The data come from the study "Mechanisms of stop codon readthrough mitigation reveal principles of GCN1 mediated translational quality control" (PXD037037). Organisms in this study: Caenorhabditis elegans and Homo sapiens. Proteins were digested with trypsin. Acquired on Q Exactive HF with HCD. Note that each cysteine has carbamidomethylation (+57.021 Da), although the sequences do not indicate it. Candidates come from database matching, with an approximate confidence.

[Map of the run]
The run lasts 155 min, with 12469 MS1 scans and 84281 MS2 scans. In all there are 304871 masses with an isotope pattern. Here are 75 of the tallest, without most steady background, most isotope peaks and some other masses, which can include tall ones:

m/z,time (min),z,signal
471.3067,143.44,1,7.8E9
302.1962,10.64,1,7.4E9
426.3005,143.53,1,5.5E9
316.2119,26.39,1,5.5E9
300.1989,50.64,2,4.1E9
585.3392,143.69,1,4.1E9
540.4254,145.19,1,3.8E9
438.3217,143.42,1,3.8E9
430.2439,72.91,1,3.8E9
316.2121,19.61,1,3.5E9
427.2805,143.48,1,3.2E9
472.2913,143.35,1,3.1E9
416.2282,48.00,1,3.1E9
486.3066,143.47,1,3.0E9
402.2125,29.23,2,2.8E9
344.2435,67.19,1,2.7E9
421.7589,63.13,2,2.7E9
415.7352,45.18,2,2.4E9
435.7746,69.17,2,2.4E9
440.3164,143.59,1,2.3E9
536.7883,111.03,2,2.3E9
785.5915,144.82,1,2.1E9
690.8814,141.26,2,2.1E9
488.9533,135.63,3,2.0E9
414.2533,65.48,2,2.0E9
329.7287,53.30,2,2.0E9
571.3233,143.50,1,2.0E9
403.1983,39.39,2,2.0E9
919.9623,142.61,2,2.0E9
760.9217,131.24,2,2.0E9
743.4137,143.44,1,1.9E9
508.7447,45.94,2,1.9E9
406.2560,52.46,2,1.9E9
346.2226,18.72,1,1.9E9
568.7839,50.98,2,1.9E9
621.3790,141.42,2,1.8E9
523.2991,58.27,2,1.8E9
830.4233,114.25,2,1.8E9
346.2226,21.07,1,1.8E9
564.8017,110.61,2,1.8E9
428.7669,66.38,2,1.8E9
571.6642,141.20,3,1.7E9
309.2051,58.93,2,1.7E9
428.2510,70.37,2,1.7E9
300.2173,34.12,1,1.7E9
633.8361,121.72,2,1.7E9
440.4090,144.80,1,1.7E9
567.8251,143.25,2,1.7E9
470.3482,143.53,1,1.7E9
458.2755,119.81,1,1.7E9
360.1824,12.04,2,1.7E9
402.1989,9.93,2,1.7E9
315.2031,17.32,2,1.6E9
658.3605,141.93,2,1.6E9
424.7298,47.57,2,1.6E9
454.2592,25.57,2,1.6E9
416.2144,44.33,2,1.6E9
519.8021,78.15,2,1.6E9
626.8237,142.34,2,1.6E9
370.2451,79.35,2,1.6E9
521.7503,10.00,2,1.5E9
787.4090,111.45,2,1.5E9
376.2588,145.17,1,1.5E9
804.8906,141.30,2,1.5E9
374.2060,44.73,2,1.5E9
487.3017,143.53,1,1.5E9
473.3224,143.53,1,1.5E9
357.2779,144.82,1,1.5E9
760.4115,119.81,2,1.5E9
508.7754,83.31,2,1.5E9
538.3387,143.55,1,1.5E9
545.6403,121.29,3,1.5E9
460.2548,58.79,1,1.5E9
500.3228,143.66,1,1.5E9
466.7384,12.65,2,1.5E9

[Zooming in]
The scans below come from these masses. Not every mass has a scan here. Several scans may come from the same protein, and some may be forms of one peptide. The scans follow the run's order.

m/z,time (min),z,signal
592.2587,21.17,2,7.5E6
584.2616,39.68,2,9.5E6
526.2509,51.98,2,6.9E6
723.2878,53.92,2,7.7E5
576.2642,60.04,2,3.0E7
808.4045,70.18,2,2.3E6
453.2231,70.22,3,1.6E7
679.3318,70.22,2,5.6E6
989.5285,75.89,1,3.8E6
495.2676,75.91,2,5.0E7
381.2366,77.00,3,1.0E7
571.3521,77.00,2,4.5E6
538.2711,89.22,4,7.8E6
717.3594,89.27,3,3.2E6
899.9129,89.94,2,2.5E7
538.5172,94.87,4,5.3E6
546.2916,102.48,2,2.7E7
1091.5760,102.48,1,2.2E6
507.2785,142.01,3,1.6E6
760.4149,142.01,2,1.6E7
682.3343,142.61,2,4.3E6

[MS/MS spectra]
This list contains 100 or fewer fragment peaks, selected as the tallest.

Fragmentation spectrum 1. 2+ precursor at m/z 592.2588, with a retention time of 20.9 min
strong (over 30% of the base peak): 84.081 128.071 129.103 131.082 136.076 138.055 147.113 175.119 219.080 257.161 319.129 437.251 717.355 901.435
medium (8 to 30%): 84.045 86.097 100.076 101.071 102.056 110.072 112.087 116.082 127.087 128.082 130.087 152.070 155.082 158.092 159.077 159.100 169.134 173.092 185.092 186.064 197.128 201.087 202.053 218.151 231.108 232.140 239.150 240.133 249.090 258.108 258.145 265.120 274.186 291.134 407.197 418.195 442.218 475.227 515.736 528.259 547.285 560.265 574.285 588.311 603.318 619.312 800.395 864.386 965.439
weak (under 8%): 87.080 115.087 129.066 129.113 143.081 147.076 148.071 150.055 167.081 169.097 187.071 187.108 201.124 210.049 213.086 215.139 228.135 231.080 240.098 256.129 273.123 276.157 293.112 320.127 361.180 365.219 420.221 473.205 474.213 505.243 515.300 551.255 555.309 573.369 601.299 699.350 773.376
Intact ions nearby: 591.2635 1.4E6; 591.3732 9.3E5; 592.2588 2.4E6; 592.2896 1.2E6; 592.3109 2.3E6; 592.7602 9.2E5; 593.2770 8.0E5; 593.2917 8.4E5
Fragment matches:
m/z 175.119: y1 +R
m/z 232.140: y2 +G
m/z 361.180: y3 +E
m/z 475.227: y4 +N
m/z 588.311: y5 +I
m/z 717.355: y6 +E
m/z 864.386: y7 +M[Oxidation]
m/z 965.439: y8 +T
m/z 219.080: b2 +AM[Oxidation]
m/z 320.127: b3 +T
m/z 158.092: y1-NH3
m/z 699.350: y6-H2O
m/z 800.395: y7-CH4SO
m/z 901.435: y8-CH4SO
m/z 474.213: y8-H2O++
m/z 155.082: b2-CH4SO
m/z 256.129: b3-CH4SO
m/z 84.045: immonium E-H2O
m/z 86.097: immonium L/I
m/z 102.056: immonium E
m/z 112.087: immonium R-NH3
m/z 129.113: immonium R
Leading candidate: AM[Oxidation]TM[Oxidation]EINEGR
Match confidence: high, 99%
Alternative assignments: none
Source protein: Succinate dehydrogenase [ubiquinone] flavoprotein subunit, mitochondrial (sdha-2, O44954)

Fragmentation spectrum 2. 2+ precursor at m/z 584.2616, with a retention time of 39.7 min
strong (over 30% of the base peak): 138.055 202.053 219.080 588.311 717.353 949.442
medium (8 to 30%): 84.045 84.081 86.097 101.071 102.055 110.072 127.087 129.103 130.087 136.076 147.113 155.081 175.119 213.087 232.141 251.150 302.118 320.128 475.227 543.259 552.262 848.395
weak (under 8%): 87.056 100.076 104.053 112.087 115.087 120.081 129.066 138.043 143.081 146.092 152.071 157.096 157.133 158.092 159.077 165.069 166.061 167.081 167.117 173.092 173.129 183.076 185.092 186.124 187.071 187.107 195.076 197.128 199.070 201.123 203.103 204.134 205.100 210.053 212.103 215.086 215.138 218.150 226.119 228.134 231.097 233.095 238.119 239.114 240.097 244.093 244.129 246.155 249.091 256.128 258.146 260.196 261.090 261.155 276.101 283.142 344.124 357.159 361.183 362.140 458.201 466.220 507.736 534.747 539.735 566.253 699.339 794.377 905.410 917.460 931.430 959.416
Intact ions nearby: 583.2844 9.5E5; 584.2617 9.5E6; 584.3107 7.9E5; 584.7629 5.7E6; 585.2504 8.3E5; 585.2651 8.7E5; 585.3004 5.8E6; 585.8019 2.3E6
Relative to scan 1, this peptide measures about 15.99 Da lighter. Shared peaks include that scan's b2, b3, y1, y2, y3, y4, y5 and y6. Moved by the same mass: scan 1's y7 to 848.395, y8 to 949.442.
Fragment matches:
m/z 175.119: y1 +R
m/z 232.141: y2 +G
m/z 361.183: y3 +E
m/z 475.227: y4 +N
m/z 588.311: y5 +I
m/z 717.353: y6 +E
m/z 848.395: y7 +M
m/z 949.442: y8 +T
m/z 219.080: b2 +AM[Oxidation]
m/z 320.128: b3 +T
m/z 158.092: y1-NH3
m/z 458.201: y4-NH3
m/z 699.339: y6-H2O
m/z 931.430: y8-H2O
m/z 466.220: y8-H2O++
m/z 539.735: y9-H2O++
m/z 155.081: b2-CH4SO
m/z 256.128: b3-CH4SO
m/z 302.118: b3-H2O
m/z 552.262: parent-CH4SO++
m/z 362.140: int(TME)
m/z 84.045: immonium E-H2O
m/z 86.097: immonium L/I
m/z 87.056: immonium N
m/z 102.055: immonium E
m/z 104.053: immonium M
m/z 112.087: immonium R-NH3
Leading candidate: AM[Oxidation]TMEINEGR
Match confidence: high, 99%
Alternative assignments: none
Source protein: Succinate dehydrogenase [ubiquinone] flavoprotein subunit, mitochondrial (sdha-2, O44954)

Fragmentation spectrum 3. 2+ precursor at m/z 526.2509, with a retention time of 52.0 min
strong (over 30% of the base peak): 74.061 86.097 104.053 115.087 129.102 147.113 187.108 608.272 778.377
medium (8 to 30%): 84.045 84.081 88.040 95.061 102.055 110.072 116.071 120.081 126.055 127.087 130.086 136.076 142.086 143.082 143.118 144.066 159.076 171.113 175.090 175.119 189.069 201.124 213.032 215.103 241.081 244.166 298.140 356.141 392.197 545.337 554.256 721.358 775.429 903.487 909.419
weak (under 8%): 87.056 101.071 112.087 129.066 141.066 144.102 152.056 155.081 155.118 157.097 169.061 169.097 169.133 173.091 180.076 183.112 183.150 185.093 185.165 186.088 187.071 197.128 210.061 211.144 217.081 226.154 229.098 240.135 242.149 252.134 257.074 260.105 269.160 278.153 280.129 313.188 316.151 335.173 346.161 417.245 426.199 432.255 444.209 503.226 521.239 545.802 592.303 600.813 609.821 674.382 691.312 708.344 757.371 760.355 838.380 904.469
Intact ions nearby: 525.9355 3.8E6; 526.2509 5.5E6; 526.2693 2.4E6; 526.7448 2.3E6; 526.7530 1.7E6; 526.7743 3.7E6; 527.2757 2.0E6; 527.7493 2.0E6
Fragment matches:
m/z 147.113: y1 +K
m/z 278.153: y2 +M
m/z 335.173: y3 +G
m/z 392.197: y4 +G
m/z 521.239: y5 +E
m/z 608.272: y6 +S
m/z 721.358: y7 +L
m/z 778.377: y8 +G
m/z 909.419: y9 +M
m/z 143.082: b2 +AA
m/z 129.102: y1-H2O
m/z 130.086: y1-NH3
m/z 503.226: y5-H2O
m/z 115.087: a2
m/z 260.105: int(AMG)
m/z 84.045: immonium E-H2O
m/z 84.081: immonium K-NH3
m/z 86.097: immonium L/I
m/z 102.055: immonium E
m/z 104.053: immonium M
Leading candidate: AAMGLSEGGMK
Match confidence: high, 99%
Alternative assignments: none
Source protein: Succinate dehydrogenase [ubiquinone] flavoprotein subunit, mitochondrial (sdha-2, O44954)

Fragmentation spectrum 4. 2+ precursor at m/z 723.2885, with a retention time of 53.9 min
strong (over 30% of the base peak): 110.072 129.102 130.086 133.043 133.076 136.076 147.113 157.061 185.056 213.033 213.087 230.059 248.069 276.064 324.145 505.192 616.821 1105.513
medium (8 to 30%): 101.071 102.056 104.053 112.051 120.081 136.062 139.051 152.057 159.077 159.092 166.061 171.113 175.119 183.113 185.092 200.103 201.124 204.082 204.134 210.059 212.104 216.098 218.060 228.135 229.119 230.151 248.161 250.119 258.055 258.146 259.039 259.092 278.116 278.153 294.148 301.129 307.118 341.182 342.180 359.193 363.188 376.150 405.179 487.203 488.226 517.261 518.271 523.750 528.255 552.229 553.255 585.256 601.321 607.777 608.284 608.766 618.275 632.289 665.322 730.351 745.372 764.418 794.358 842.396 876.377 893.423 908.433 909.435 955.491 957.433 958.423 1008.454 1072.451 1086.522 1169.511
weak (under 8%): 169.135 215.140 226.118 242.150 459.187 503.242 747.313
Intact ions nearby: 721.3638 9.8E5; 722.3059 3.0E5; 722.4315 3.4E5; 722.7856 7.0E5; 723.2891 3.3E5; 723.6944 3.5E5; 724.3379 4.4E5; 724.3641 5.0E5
Fragment matches:
m/z 147.113: y1 +K
m/z 294.148: y2 +M[Oxidation]
m/z 552.229: y4 +EE
m/z 665.322: y5 +I
m/z 794.358: y6 +E
m/z 957.433: y7 +Y
m/z 1072.451: y8 +D
m/z 1169.511: y9 +P
m/z 585.256: y9++
m/z 276.064: b2 +CD
m/z 129.102: y1-H2O
m/z 130.086: y1-NH3
m/z 230.151: y2-CH4SO
m/z 359.193: y3-CH4SO
m/z 405.179: y3-H2O
m/z 601.321: y5-CH4SO
m/z 893.423: y7-CH4SO
m/z 1008.454: y8-CH4SO
m/z 553.255: y9-CH4SO++
m/z 258.055: b2-H2O
m/z 133.043: a1
m/z 248.069: a2
m/z 376.150: int(PDY)
m/z 505.192: int(PDYE)
m/z 618.275: int(PDYEI)
m/z 102.056: immonium E
m/z 104.053: immonium M
m/z 136.076: immonium Y
Leading candidate: CDPDYEIEEM[Oxidation]K selected as M+1
Match confidence: high, 99%
Alternative assignments: none
Source protein: L51_S25_CI-B8 domain-containing protein (CELE_Y54G11A.17, C0Z3L6)

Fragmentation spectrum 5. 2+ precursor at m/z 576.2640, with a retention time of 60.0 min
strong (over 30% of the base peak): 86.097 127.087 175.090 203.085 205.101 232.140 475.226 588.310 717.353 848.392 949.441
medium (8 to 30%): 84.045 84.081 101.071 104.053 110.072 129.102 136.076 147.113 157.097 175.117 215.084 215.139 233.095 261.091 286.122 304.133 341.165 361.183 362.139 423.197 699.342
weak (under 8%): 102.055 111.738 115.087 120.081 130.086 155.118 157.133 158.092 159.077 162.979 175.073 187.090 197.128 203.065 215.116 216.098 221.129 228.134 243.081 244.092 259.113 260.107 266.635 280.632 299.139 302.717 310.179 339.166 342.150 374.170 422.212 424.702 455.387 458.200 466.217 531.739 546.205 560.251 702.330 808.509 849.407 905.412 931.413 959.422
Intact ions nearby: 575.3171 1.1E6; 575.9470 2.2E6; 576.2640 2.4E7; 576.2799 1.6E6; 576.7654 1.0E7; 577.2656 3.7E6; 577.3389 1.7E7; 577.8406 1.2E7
Relative to scan 2, the neutral mass is about 16.00 Da lighter. Recurring here: that scan's y1, y2, y3, y4, y5, y6, y7 and y8. Moved by the same mass: scan 2's b2 to 203.085, b3 to 304.133.
Fragment matches:
m/z 175.117: y1 +R
m/z 232.140: y2 +G
m/z 361.183: y3 +E
m/z 475.226: y4 +N
m/z 588.310: y5 +I
m/z 717.353: y6 +E
m/z 848.392: y7 +M
m/z 424.702: y7++
m/z 949.441: y8 +T
m/z 203.085: b2 +AM
m/z 304.133: b3 +T
m/z 158.092: y1-NH3
m/z 215.116: y2-NH3
m/z 458.200: y4-NH3
m/z 699.342: y6-H2O
m/z 466.217: y8-H2O++
m/z 531.739: y9-H2O++
m/z 286.122: b3-H2O
m/z 546.205: b5-H2O
m/z 175.090: a2
m/z 205.101: int(MT-CO)
m/z 215.084: int(MT-H2O)
m/z 216.098: int(NE-CO)
m/z 228.134: int(IN)
m/z 233.095: int(MT)
m/z 243.081: int(ME-H2O)
m/z 244.092: int(NE)
m/z 261.091: int(ME)
m/z 362.139: int(TME)
m/z 84.045: immonium E-H2O
m/z 86.097: immonium L/I
m/z 102.055: immonium E
m/z 104.053: immonium M
Leading candidate: AMTMEINEGR
Match confidence: high, 99%
Alternative assignments: none
Source protein: Succinate dehydrogenase [ubiquinone] flavoprotein subunit, mitochondrial (sdha-2, O44954)

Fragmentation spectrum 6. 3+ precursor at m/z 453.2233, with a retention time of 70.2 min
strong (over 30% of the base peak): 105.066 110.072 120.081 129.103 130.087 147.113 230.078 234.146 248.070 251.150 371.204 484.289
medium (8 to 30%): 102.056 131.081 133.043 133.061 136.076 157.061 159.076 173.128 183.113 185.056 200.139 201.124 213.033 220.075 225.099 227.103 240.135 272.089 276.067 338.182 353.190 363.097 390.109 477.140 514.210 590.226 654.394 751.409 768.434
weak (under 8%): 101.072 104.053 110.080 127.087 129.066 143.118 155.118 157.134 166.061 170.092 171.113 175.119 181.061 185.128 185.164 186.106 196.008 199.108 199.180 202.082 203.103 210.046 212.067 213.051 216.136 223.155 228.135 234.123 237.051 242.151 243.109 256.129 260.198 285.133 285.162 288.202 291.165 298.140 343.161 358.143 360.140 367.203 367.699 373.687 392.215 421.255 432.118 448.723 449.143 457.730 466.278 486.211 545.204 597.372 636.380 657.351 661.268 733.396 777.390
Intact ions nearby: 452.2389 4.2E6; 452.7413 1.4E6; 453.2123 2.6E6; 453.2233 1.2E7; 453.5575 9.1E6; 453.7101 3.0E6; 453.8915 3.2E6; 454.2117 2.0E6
Fragment matches:
m/z 147.113: y1 +K
m/z 234.146: y2 +S
m/z 371.204: y3 +H
m/z 186.106: y3++
m/z 484.289: y4 +L
m/z 597.372: y5 +L
m/z 654.394: y6 +G
m/z 768.434: y7 +N
m/z 248.070: b2 +SC
m/z 363.097: b3 +D
m/z 477.140: b4 +N
m/z 590.226: b5 +L
m/z 129.103: y1-H2O
m/z 130.087: y1-NH3
m/z 216.136: y2-H2O
m/z 353.190: y3-H2O
m/z 466.278: y4-H2O
m/z 636.380: y6-H2O
m/z 751.409: y7-NH3
m/z 220.075: a2
m/z 449.143: a4
m/z 338.182: int(LHS)
m/z 343.161: int(DNL)
m/z 390.109: int(CDN)
m/z 421.255: int(GLLH)
m/z 110.072: immonium H
m/z 133.043: immonium C(cam)
Leading candidate: SCDNLNGLLHSK
Match confidence: high, 99%
Alternative assignments: none
Source protein: Succinate dehydrogenase [ubiquinone] flavoprotein subunit, mitochondrial (sdha-2, O44954)

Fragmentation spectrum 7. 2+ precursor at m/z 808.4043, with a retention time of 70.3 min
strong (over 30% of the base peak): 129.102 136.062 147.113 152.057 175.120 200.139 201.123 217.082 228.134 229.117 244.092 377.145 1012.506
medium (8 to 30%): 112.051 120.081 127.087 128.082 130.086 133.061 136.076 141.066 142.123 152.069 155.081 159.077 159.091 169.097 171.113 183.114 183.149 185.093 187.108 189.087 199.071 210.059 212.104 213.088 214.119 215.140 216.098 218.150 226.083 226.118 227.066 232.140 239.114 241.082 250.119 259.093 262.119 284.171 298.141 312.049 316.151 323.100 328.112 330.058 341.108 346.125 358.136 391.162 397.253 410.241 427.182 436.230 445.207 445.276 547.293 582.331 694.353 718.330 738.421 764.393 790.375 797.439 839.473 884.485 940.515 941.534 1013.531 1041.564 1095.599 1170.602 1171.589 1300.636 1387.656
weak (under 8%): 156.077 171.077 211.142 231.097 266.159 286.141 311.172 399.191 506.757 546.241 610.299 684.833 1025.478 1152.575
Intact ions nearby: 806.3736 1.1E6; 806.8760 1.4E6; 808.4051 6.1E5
Fragment matches:
m/z 147.113: y1 +K
m/z 284.171: y2 +H
m/z 397.253: y3 +L
m/z 797.439: y7
m/z 884.485: y8 +S
m/z 1013.531: y9 +E
m/z 1300.636: y12 +TGE
m/z 1387.656: y13 +S
m/z 228.134: b2 +NL
m/z 129.102: y1-H2O
m/z 130.086: y1-NH3
m/z 266.159: y2-H2O
m/z 298.141: b3-NH3
m/z 399.191: b4-NH3
m/z 200.139: a2
Leading candidate: NLSTGEESSLAELHK selected as M+1
Match confidence: medium, 75%
Alternative assignments: N[Deamidated]LSTGEESSLAELHK, very low, 20%
The extra dalton could be deamidation or an isotope peak.
Source protein: DNA polymerase (pola-1, C7IVS4)

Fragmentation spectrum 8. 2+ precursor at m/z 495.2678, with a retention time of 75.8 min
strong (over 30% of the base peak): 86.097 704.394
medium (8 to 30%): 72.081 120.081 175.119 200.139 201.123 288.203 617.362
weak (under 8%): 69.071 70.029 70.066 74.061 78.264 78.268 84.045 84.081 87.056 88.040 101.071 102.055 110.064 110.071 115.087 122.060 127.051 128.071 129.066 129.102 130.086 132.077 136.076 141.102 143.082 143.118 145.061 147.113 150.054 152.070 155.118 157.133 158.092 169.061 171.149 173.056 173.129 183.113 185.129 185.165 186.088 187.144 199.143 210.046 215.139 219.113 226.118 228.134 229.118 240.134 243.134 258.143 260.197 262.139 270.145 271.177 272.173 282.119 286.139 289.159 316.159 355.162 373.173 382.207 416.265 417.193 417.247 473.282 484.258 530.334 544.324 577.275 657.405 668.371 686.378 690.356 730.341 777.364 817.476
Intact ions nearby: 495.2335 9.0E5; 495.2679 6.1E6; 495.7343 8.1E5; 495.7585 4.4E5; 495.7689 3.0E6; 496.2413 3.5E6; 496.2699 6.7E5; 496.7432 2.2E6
Fragment matches:
m/z 175.119: y1 +R
m/z 288.203: y2 +L
m/z 417.247: y3 +E
m/z 530.334: y4 +I
m/z 617.362: y5 +S
m/z 704.394: y6 +S
m/z 817.476: y7 +I
m/z 173.056: b2 +GD
m/z 286.139: b3 +I
m/z 373.173: b4 +S
m/z 158.092: y1-NH3
m/z 271.177: y2-NH3
m/z 686.378: y6-H2O
m/z 355.162: b4-H2O
m/z 145.061: a2
m/z 258.143: a3
m/z 173.129: int(IS-CO)
m/z 183.113: int(IS-H2O)
m/z 201.123: int(IS)
m/z 215.139: int(IE-CO)
m/z 229.118: int(DI)
m/z 243.134: int(IE)
m/z 84.045: immonium E-H2O
m/z 86.097: immonium L/I
m/z 88.040: immonium D
m/z 102.055: immonium E
Leading candidate: GDISSIELR
Match confidence: high, 99%
Alternative assignments: none
Source protein: Succinate dehydrogenase [ubiquinone] flavoprotein subunit, mitochondrial (sdha-2, O44954)

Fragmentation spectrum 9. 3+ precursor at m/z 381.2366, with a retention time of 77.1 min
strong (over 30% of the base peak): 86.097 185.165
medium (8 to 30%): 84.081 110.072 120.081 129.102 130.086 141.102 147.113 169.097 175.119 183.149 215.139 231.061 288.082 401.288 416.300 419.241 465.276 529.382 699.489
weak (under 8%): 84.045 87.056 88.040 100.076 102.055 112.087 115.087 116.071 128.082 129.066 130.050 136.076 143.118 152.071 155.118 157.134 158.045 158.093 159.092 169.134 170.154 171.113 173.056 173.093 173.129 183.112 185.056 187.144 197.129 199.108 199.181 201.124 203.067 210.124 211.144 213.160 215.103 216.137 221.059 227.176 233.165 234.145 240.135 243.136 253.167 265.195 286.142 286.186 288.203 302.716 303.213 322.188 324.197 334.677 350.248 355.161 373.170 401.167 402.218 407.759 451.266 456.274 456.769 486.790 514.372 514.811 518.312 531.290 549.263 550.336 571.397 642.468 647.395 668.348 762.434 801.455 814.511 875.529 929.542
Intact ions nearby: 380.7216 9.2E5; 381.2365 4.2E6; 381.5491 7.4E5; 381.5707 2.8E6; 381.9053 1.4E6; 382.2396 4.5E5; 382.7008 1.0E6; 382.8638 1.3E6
Fragment matches:
m/z 175.119: y1 +R
m/z 288.203: y2 +L
m/z 416.300: y3 +K
m/z 529.382: y4 +L
m/z 265.195: y4++
m/z 642.468: y5 +I
m/z 699.489: y6 +G
m/z 350.248: y6++
m/z 814.511: y7 +D
m/z 407.759: y7++
m/z 158.093: y1-NH3
m/z 419.241: b8-NH3++
m/z 286.142: int(DGI)
m/z 401.167: int(VEDG)
m/z 84.045: immonium E-H2O
m/z 84.081: immonium K-NH3
m/z 86.097: immonium L/I
m/z 88.040: immonium D
m/z 102.055: immonium E
m/z 112.087: immonium R-NH3
Leading candidate: VVEDGILKLR
Match confidence: high, 99%
Alternative assignments: none
Source protein: Catenin alpha-1 (CTNNA1, P35221, Homo sapiens)

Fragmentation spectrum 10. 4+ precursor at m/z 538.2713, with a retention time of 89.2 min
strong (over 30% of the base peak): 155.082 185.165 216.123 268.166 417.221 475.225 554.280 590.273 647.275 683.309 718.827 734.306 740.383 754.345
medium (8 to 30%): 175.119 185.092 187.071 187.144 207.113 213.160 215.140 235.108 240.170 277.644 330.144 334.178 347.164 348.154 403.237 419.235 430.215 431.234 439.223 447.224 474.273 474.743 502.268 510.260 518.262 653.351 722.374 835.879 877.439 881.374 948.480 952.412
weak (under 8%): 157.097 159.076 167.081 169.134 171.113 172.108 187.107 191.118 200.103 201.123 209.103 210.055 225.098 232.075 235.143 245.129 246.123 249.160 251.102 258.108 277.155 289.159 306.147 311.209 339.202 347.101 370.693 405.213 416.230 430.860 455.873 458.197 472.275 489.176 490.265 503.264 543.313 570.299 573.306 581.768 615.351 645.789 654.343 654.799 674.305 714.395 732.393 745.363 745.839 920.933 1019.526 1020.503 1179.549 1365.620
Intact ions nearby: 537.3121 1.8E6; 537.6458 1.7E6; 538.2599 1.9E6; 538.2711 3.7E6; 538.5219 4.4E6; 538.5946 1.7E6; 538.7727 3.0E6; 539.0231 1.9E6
Fragment matches:
m/z 175.119: y1 +R
m/z 289.159: y2 +N
m/z 417.221: y4 +GA
m/z 554.280: y5 +H
m/z 277.644: y5++
m/z 653.351: y6 +V
m/z 740.383: y7 +S
m/z 370.693: y7++
m/z 877.439: y8 +H
m/z 439.223: y8++
m/z 948.480: y9 +A
m/z 474.743: y9++
m/z 1019.526: y10 +A
m/z 510.260: y10++
m/z 1179.549: y11 +C
m/z 590.273: y11++
m/z 654.799: y12++ +E
m/z 1365.620: y13 +G
m/z 683.309: y13++
m/z 455.873: y13+++
m/z 718.827: y14++ +A
m/z 754.345: y15++ +A
m/z 835.879: y16++ +Y
m/z 920.933: y18++ +GL
m/z 213.160: b2 +VI
m/z 722.374: y7-H2O
m/z 430.215: y8-H2O++
m/z 581.768: y11-NH3++
m/z 645.789: y12-H2O++
m/z 674.305: y13-H2O++
m/z 745.839: y15-NH3++
m/z 185.165: a2
m/z 155.082: int(PG)
m/z 159.076: int(GE-CO)
m/z 171.113: int(GL)
m/z 187.071: int(GE)
m/z 187.107: int(SV)
m/z 200.103: int(AAG)
m/z 207.113: int(YA-CO)
m/z 209.103: int(AH)
m/z 225.098: int(HS)
m/z 232.075: int(CA)
m/z 235.108: int(YA)
m/z 249.160: int(LY-CO)
m/z 258.108: int(AGE)
m/z 268.166: int(IPG)
m/z 277.155: int(LY)
m/z 306.147: int(YAA)
m/z 334.178: int(GLY)
m/z 347.101: int(GEC)
m/z 405.213: int(GLYA)
m/z 502.268: int(PGLYA)
m/z 573.306: int(PGLYAA)
Leading candidate: VIPGLYAAGECAAHSVHGANR
Match confidence: high, 99%
Alternative assignments: none
Source protein: Succinate dehydrogenase [ubiquinone] flavoprotein subunit, mitochondrial (sdha-2, O44954)

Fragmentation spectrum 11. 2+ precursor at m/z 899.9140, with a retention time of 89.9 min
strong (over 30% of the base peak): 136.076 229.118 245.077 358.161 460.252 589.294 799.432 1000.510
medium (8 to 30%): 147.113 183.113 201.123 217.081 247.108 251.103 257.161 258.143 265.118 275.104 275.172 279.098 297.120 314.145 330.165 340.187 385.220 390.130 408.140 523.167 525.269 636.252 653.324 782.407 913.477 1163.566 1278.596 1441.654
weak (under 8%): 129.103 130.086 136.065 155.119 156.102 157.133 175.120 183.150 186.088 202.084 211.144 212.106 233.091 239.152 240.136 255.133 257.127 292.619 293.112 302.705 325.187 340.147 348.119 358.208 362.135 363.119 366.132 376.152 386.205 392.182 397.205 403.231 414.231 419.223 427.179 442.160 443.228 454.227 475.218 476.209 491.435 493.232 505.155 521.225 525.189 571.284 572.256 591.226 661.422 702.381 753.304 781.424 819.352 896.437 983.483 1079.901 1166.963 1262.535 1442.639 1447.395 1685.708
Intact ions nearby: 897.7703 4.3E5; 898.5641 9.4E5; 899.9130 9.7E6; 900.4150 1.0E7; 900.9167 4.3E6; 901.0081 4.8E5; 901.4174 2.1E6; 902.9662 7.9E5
Fragment matches:
m/z 147.113: y1 +K
m/z 275.172: y2 +Q
m/z 403.231: y3 +Q
m/z 460.252: y4 +G
m/z 589.294: y5 +E
m/z 702.381: y6 +L
m/z 799.432: y7 +P
m/z 913.477: y8 +N
m/z 1000.510: y9 +S
m/z 1163.566: y10 +Y
m/z 1278.596: y11 +D
m/z 1441.654: y12 +Y
m/z 229.118: b2 +ID
m/z 358.161: b3 +E
m/z 521.225: b4 +Y
m/z 636.252: b5 +D
m/z 129.103: y1-H2O
m/z 130.086: y1-NH3
m/z 257.161: y2-H2O
m/z 258.143: y2-NH3
m/z 385.220: y3-H2O
m/z 386.205: y3-NH3
m/z 443.228: y4-NH3
m/z 571.284: y5-H2O
m/z 781.424: y7-H2O
m/z 782.407: y7-NH3
m/z 983.483: y9-NH3
m/z 340.147: b3-H2O
m/z 201.123: a2
m/z 330.165: a3
m/z 493.232: a4
m/z 183.150: int(PL-CO)
m/z 186.088: int(GQ)
m/z 202.084: int(SN)
m/z 211.144: int(PL)
m/z 217.081: int(DE-CO)
m/z 233.091: int(YS-H2O)
m/z 245.077: int(DE)
m/z 251.103: int(YS)
m/z 265.118: int(EY-CO)
m/z 275.104: int(EY-H2O)
m/z 279.098: int(YD)
m/z 293.112: int(EY)
m/z 314.145: int(GQQ)
m/z 325.187: int(NPL)
m/z 340.187: int(PLE)
m/z 348.119: int(DYS-H2O)
m/z 366.132: int(DYS)
m/z 390.130: int(DEY-H2O)
m/z 408.140: int(DEY)
m/z 442.160: int(YDY)
m/z 454.227: int(NPLE)
m/z 523.167: int(DEYD)
m/z 525.269: int(PLEGQ)
m/z 653.324: int(PLEGQQ)
m/z 136.076: immonium Y
Leading candidate: IDEYDYSNPLEGQQK
Match confidence: high, 99%
Alternative assignments: none
Source protein: Succinate dehydrogenase [ubiquinone] flavoprotein subunit, mitochondrial (sdha-2, O44954)

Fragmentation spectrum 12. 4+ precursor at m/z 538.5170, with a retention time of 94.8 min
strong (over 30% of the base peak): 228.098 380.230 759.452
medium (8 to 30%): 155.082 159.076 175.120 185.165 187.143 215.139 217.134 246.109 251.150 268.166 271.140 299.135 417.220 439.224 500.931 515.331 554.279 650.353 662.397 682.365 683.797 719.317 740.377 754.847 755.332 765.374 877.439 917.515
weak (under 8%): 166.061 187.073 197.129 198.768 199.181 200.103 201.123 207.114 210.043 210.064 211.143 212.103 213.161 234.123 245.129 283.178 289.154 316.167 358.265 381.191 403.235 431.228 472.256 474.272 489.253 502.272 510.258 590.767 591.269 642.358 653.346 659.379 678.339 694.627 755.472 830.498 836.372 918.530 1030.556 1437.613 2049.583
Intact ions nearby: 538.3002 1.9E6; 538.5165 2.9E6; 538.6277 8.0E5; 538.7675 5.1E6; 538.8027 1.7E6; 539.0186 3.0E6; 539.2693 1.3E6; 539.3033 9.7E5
Fragment matches: no assignments
Leading candidate: unassigned

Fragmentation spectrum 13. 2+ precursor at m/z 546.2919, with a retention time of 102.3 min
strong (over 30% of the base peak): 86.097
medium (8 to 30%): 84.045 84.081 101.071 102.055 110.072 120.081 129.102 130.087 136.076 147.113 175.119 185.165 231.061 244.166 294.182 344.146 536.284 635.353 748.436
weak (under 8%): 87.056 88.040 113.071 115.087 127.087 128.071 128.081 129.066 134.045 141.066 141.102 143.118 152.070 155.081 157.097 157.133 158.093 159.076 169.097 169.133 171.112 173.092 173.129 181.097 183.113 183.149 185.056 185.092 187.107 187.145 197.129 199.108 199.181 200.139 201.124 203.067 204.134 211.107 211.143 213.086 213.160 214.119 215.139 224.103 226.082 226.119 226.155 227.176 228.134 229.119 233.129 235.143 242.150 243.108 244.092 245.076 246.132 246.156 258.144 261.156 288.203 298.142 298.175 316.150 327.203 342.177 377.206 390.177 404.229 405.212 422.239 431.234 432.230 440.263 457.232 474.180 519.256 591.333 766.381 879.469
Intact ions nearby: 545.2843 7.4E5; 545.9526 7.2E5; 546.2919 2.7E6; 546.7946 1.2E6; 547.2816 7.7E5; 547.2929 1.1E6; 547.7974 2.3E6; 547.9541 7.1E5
Fragment matches:
m/z 147.113: y1 +K
m/z 294.182: y2 +F
m/z 422.239: y3 +Q
m/z 536.284: y4 +N
m/z 635.353: y5 +V
m/z 748.436: y6 +L
m/z 231.061: b2 +DD
m/z 344.146: b3 +L
m/z 457.232: b4 +L
m/z 129.102: y1-H2O
m/z 130.087: y1-NH3
m/z 404.229: y3-H2O
m/z 405.212: y3-NH3
m/z 519.256: y4-NH3
m/z 88.040: a1
m/z 203.067: a2
m/z 316.150: a3
m/z 327.203: int(LVN)
m/z 342.177: int(VNQ)
m/z 390.177: int(NQF)
m/z 84.045: immonium Q-NH3
m/z 84.081: immonium K-NH3
m/z 86.097: immonium L/I
m/z 87.056: immonium N
m/z 101.071: immonium Q
m/z 120.081: immonium F
Leading candidate: DDLLVNQFK
Match confidence: high, 99%
Alternative assignments: none
Source protein: L51_S25_CI-B8 domain-containing protein (CELE_Y54G11A.17, C0Z3L6)

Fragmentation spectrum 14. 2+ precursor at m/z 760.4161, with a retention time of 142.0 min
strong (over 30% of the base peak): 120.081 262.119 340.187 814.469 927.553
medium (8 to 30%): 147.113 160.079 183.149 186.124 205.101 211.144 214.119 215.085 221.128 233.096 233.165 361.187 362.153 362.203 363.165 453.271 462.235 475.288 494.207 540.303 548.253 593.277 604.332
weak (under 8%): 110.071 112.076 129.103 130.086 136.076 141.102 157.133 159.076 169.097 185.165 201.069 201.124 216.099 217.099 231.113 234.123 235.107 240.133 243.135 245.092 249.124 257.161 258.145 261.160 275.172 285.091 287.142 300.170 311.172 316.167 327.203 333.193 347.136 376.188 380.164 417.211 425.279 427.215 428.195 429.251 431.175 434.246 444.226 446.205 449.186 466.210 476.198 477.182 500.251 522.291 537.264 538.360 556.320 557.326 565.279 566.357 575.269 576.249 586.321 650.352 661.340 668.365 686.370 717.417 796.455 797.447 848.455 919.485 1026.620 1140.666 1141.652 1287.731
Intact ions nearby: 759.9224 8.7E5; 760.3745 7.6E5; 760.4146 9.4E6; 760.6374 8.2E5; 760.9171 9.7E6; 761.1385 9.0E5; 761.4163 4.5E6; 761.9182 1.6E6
Fragment matches:
m/z 147.113: y1 +K
m/z 275.172: y2 +Q
m/z 362.203: y3 +S
m/z 475.288: y4 +L
m/z 604.332: y5 +E
m/z 717.417: y6 +L
m/z 814.469: y7 +P
m/z 927.553: y8 +I
m/z 1026.620: y9 +V
m/z 1140.666: y10 +N
m/z 1287.731: y11 +F
m/z 233.096: b2 +MT
m/z 380.164: b3 +F
m/z 494.207: b4 +N
m/z 593.277: b5 +V
m/z 129.103: y1-H2O
m/z 130.086: y1-NH3
m/z 257.161: y2-H2O
m/z 258.145: y2-NH3
m/z 586.321: y5-H2O
m/z 796.455: y7-H2O
m/z 797.447: y7-NH3
m/z 215.085: b2-H2O
m/z 362.153: b3-H2O
m/z 476.198: b4-H2O
m/z 477.182: b4-NH3
m/z 575.269: b5-H2O
m/z 576.249: b5-NH3
m/z 205.101: a2
m/z 466.210: a4
m/z 565.279: a5
m/z 183.149: int(IP-CO)
m/z 186.124: int(NV-CO)
m/z 201.124: int(LS)
m/z 211.144: int(IP)
m/z 214.119: int(NV)
m/z 216.099: int(SQ)
m/z 221.128: int(TF-CO)
m/z 231.113: int(TF-H2O)
m/z 234.123: int(FN-CO)
m/z 243.135: int(LE)
m/z 249.124: int(TF)
m/z 262.119: int(FN)
m/z 327.203: int(NVI)
m/z 340.187: int(PLE)
m/z 361.187: int(FNV)
m/z 363.165: int(TFN)
m/z 453.271: int(IPLE)
m/z 462.235: int(TFNV)
m/z 540.303: int(PLELS)
m/z 668.365: int(PLELSQ)
m/z 120.081: immonium F
Leading candidate: MTFNVIPLELSQK
Match confidence: high, 99%
Alternative assignments: none
Source protein: L51_S25_CI-B8 domain-containing protein (CELE_Y54G11A.17, C0Z3L6)

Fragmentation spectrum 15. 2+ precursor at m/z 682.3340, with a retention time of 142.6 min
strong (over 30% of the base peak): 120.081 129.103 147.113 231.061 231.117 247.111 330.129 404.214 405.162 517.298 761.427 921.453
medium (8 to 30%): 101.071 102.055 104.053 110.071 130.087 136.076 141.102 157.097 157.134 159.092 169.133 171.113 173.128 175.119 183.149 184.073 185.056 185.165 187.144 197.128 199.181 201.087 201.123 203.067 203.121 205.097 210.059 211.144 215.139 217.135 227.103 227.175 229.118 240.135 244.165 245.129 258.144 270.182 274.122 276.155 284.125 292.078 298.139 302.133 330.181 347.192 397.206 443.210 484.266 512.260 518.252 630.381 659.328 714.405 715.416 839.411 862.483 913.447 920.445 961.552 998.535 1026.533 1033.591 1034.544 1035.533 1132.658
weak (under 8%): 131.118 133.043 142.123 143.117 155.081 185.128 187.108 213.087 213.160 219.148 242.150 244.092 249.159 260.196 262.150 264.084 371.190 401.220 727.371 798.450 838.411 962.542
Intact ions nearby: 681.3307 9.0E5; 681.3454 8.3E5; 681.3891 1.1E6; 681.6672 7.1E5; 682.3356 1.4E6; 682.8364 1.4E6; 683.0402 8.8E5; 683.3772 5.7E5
Fragment matches:
m/z 147.113: y1 +K
m/z 276.155: y2 +E
m/z 347.192: y3 +A
m/z 404.214: y4 +G
m/z 517.298: y5 +L
m/z 630.381: y6 +L
m/z 761.427: y7 +M
m/z 921.453: y8 +C
m/z 1034.544: y9 +I
m/z 231.061: b2 +DD
m/z 330.129: b3 +V
m/z 443.210: b4 +I
m/z 129.103: y1-H2O
m/z 130.087: y1-NH3
m/z 258.144: y2-H2O
m/z 203.067: a2
m/z 302.133: a3
m/z 242.150: int(LGA)
m/z 371.190: int(LGAE)
m/z 405.162: int(ICM)
m/z 102.055: immonium E
m/z 104.053: immonium M
m/z 133.043: immonium C(cam)
Leading candidate: DDVICMLLGAEK
Match confidence: high, 99%
Alternative assignments: none
Source protein: EF-hand domain-containing protein (CELE_T03F1.11, P91423)

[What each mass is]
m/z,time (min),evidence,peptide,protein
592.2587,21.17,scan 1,AM[Oxidation]TM[Oxidation]EINEGR,sdha-2
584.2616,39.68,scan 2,AM[Oxidation]TMEINEGR,sdha-2
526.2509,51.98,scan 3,AAMGLSEGGMK,sdha-2
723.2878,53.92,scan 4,CDPDYEIEEM[Oxidation]K selected as M+1,L51_S25_CI-B8 domain-containing protein (C0Z3L6)
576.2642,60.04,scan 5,AMTMEINEGR,sdha-2
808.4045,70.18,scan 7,NLSTGEESSLAELHK selected as M+1 (uncertain),pola-1
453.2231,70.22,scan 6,SCDNLNGLLHSK,sdha-2
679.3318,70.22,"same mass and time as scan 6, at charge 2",SCDNLNGLLHSK,sdha-2
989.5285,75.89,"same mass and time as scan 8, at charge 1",GDISSIELR,sdha-2
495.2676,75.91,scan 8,GDISSIELR,sdha-2
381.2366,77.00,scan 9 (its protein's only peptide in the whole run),VVEDGILKLR,CTNNA1 (rests on one peptide)
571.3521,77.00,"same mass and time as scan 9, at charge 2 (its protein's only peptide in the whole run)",VVEDGILKLR,CTNNA1 (rests on one peptide)
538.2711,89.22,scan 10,VIPGLYAAGECAAHSVHGANR,sdha-2
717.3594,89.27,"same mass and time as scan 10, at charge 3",VIPGLYAAGECAAHSVHGANR,sdha-2
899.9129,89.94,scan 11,IDEYDYSNPLEGQQK,sdha-2
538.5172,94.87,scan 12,no label,-
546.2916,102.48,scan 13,DDLLVNQFK,L51_S25_CI-B8 domain-containing protein (C0Z3L6)
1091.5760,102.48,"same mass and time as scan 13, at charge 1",DDLLVNQFK,L51_S25_CI-B8 domain-containing protein (C0Z3L6)
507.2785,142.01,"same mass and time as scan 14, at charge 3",MTFNVIPLELSQK,L51_S25_CI-B8 domain-containing protein (C0Z3L6)
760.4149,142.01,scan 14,MTFNVIPLELSQK,L51_S25_CI-B8 domain-containing protein (C0Z3L6)
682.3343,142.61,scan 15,DDVICMLLGAEK,EF-hand domain-containing protein (P91423)

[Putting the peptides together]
- Scans 1, 2, 3, 5, 6, 8, 10 and 11: 6 peptides of Succinate dehydrogenase [ubiquinone] flavoprotein subunit, mitochondrial (sdha-2, O44954). These scans cover residues 50-60, 320-329, 406-426, 467-487 and 577-591 of its 640 residues.
- Scans 4, 13 and 14: 3 peptides of L51_S25_CI-B8 domain-containing protein (CELE_Y54G11A.17, C0Z3L6). These scans cover residues 39-47, 82-92 and 105-117 of its 124 residues.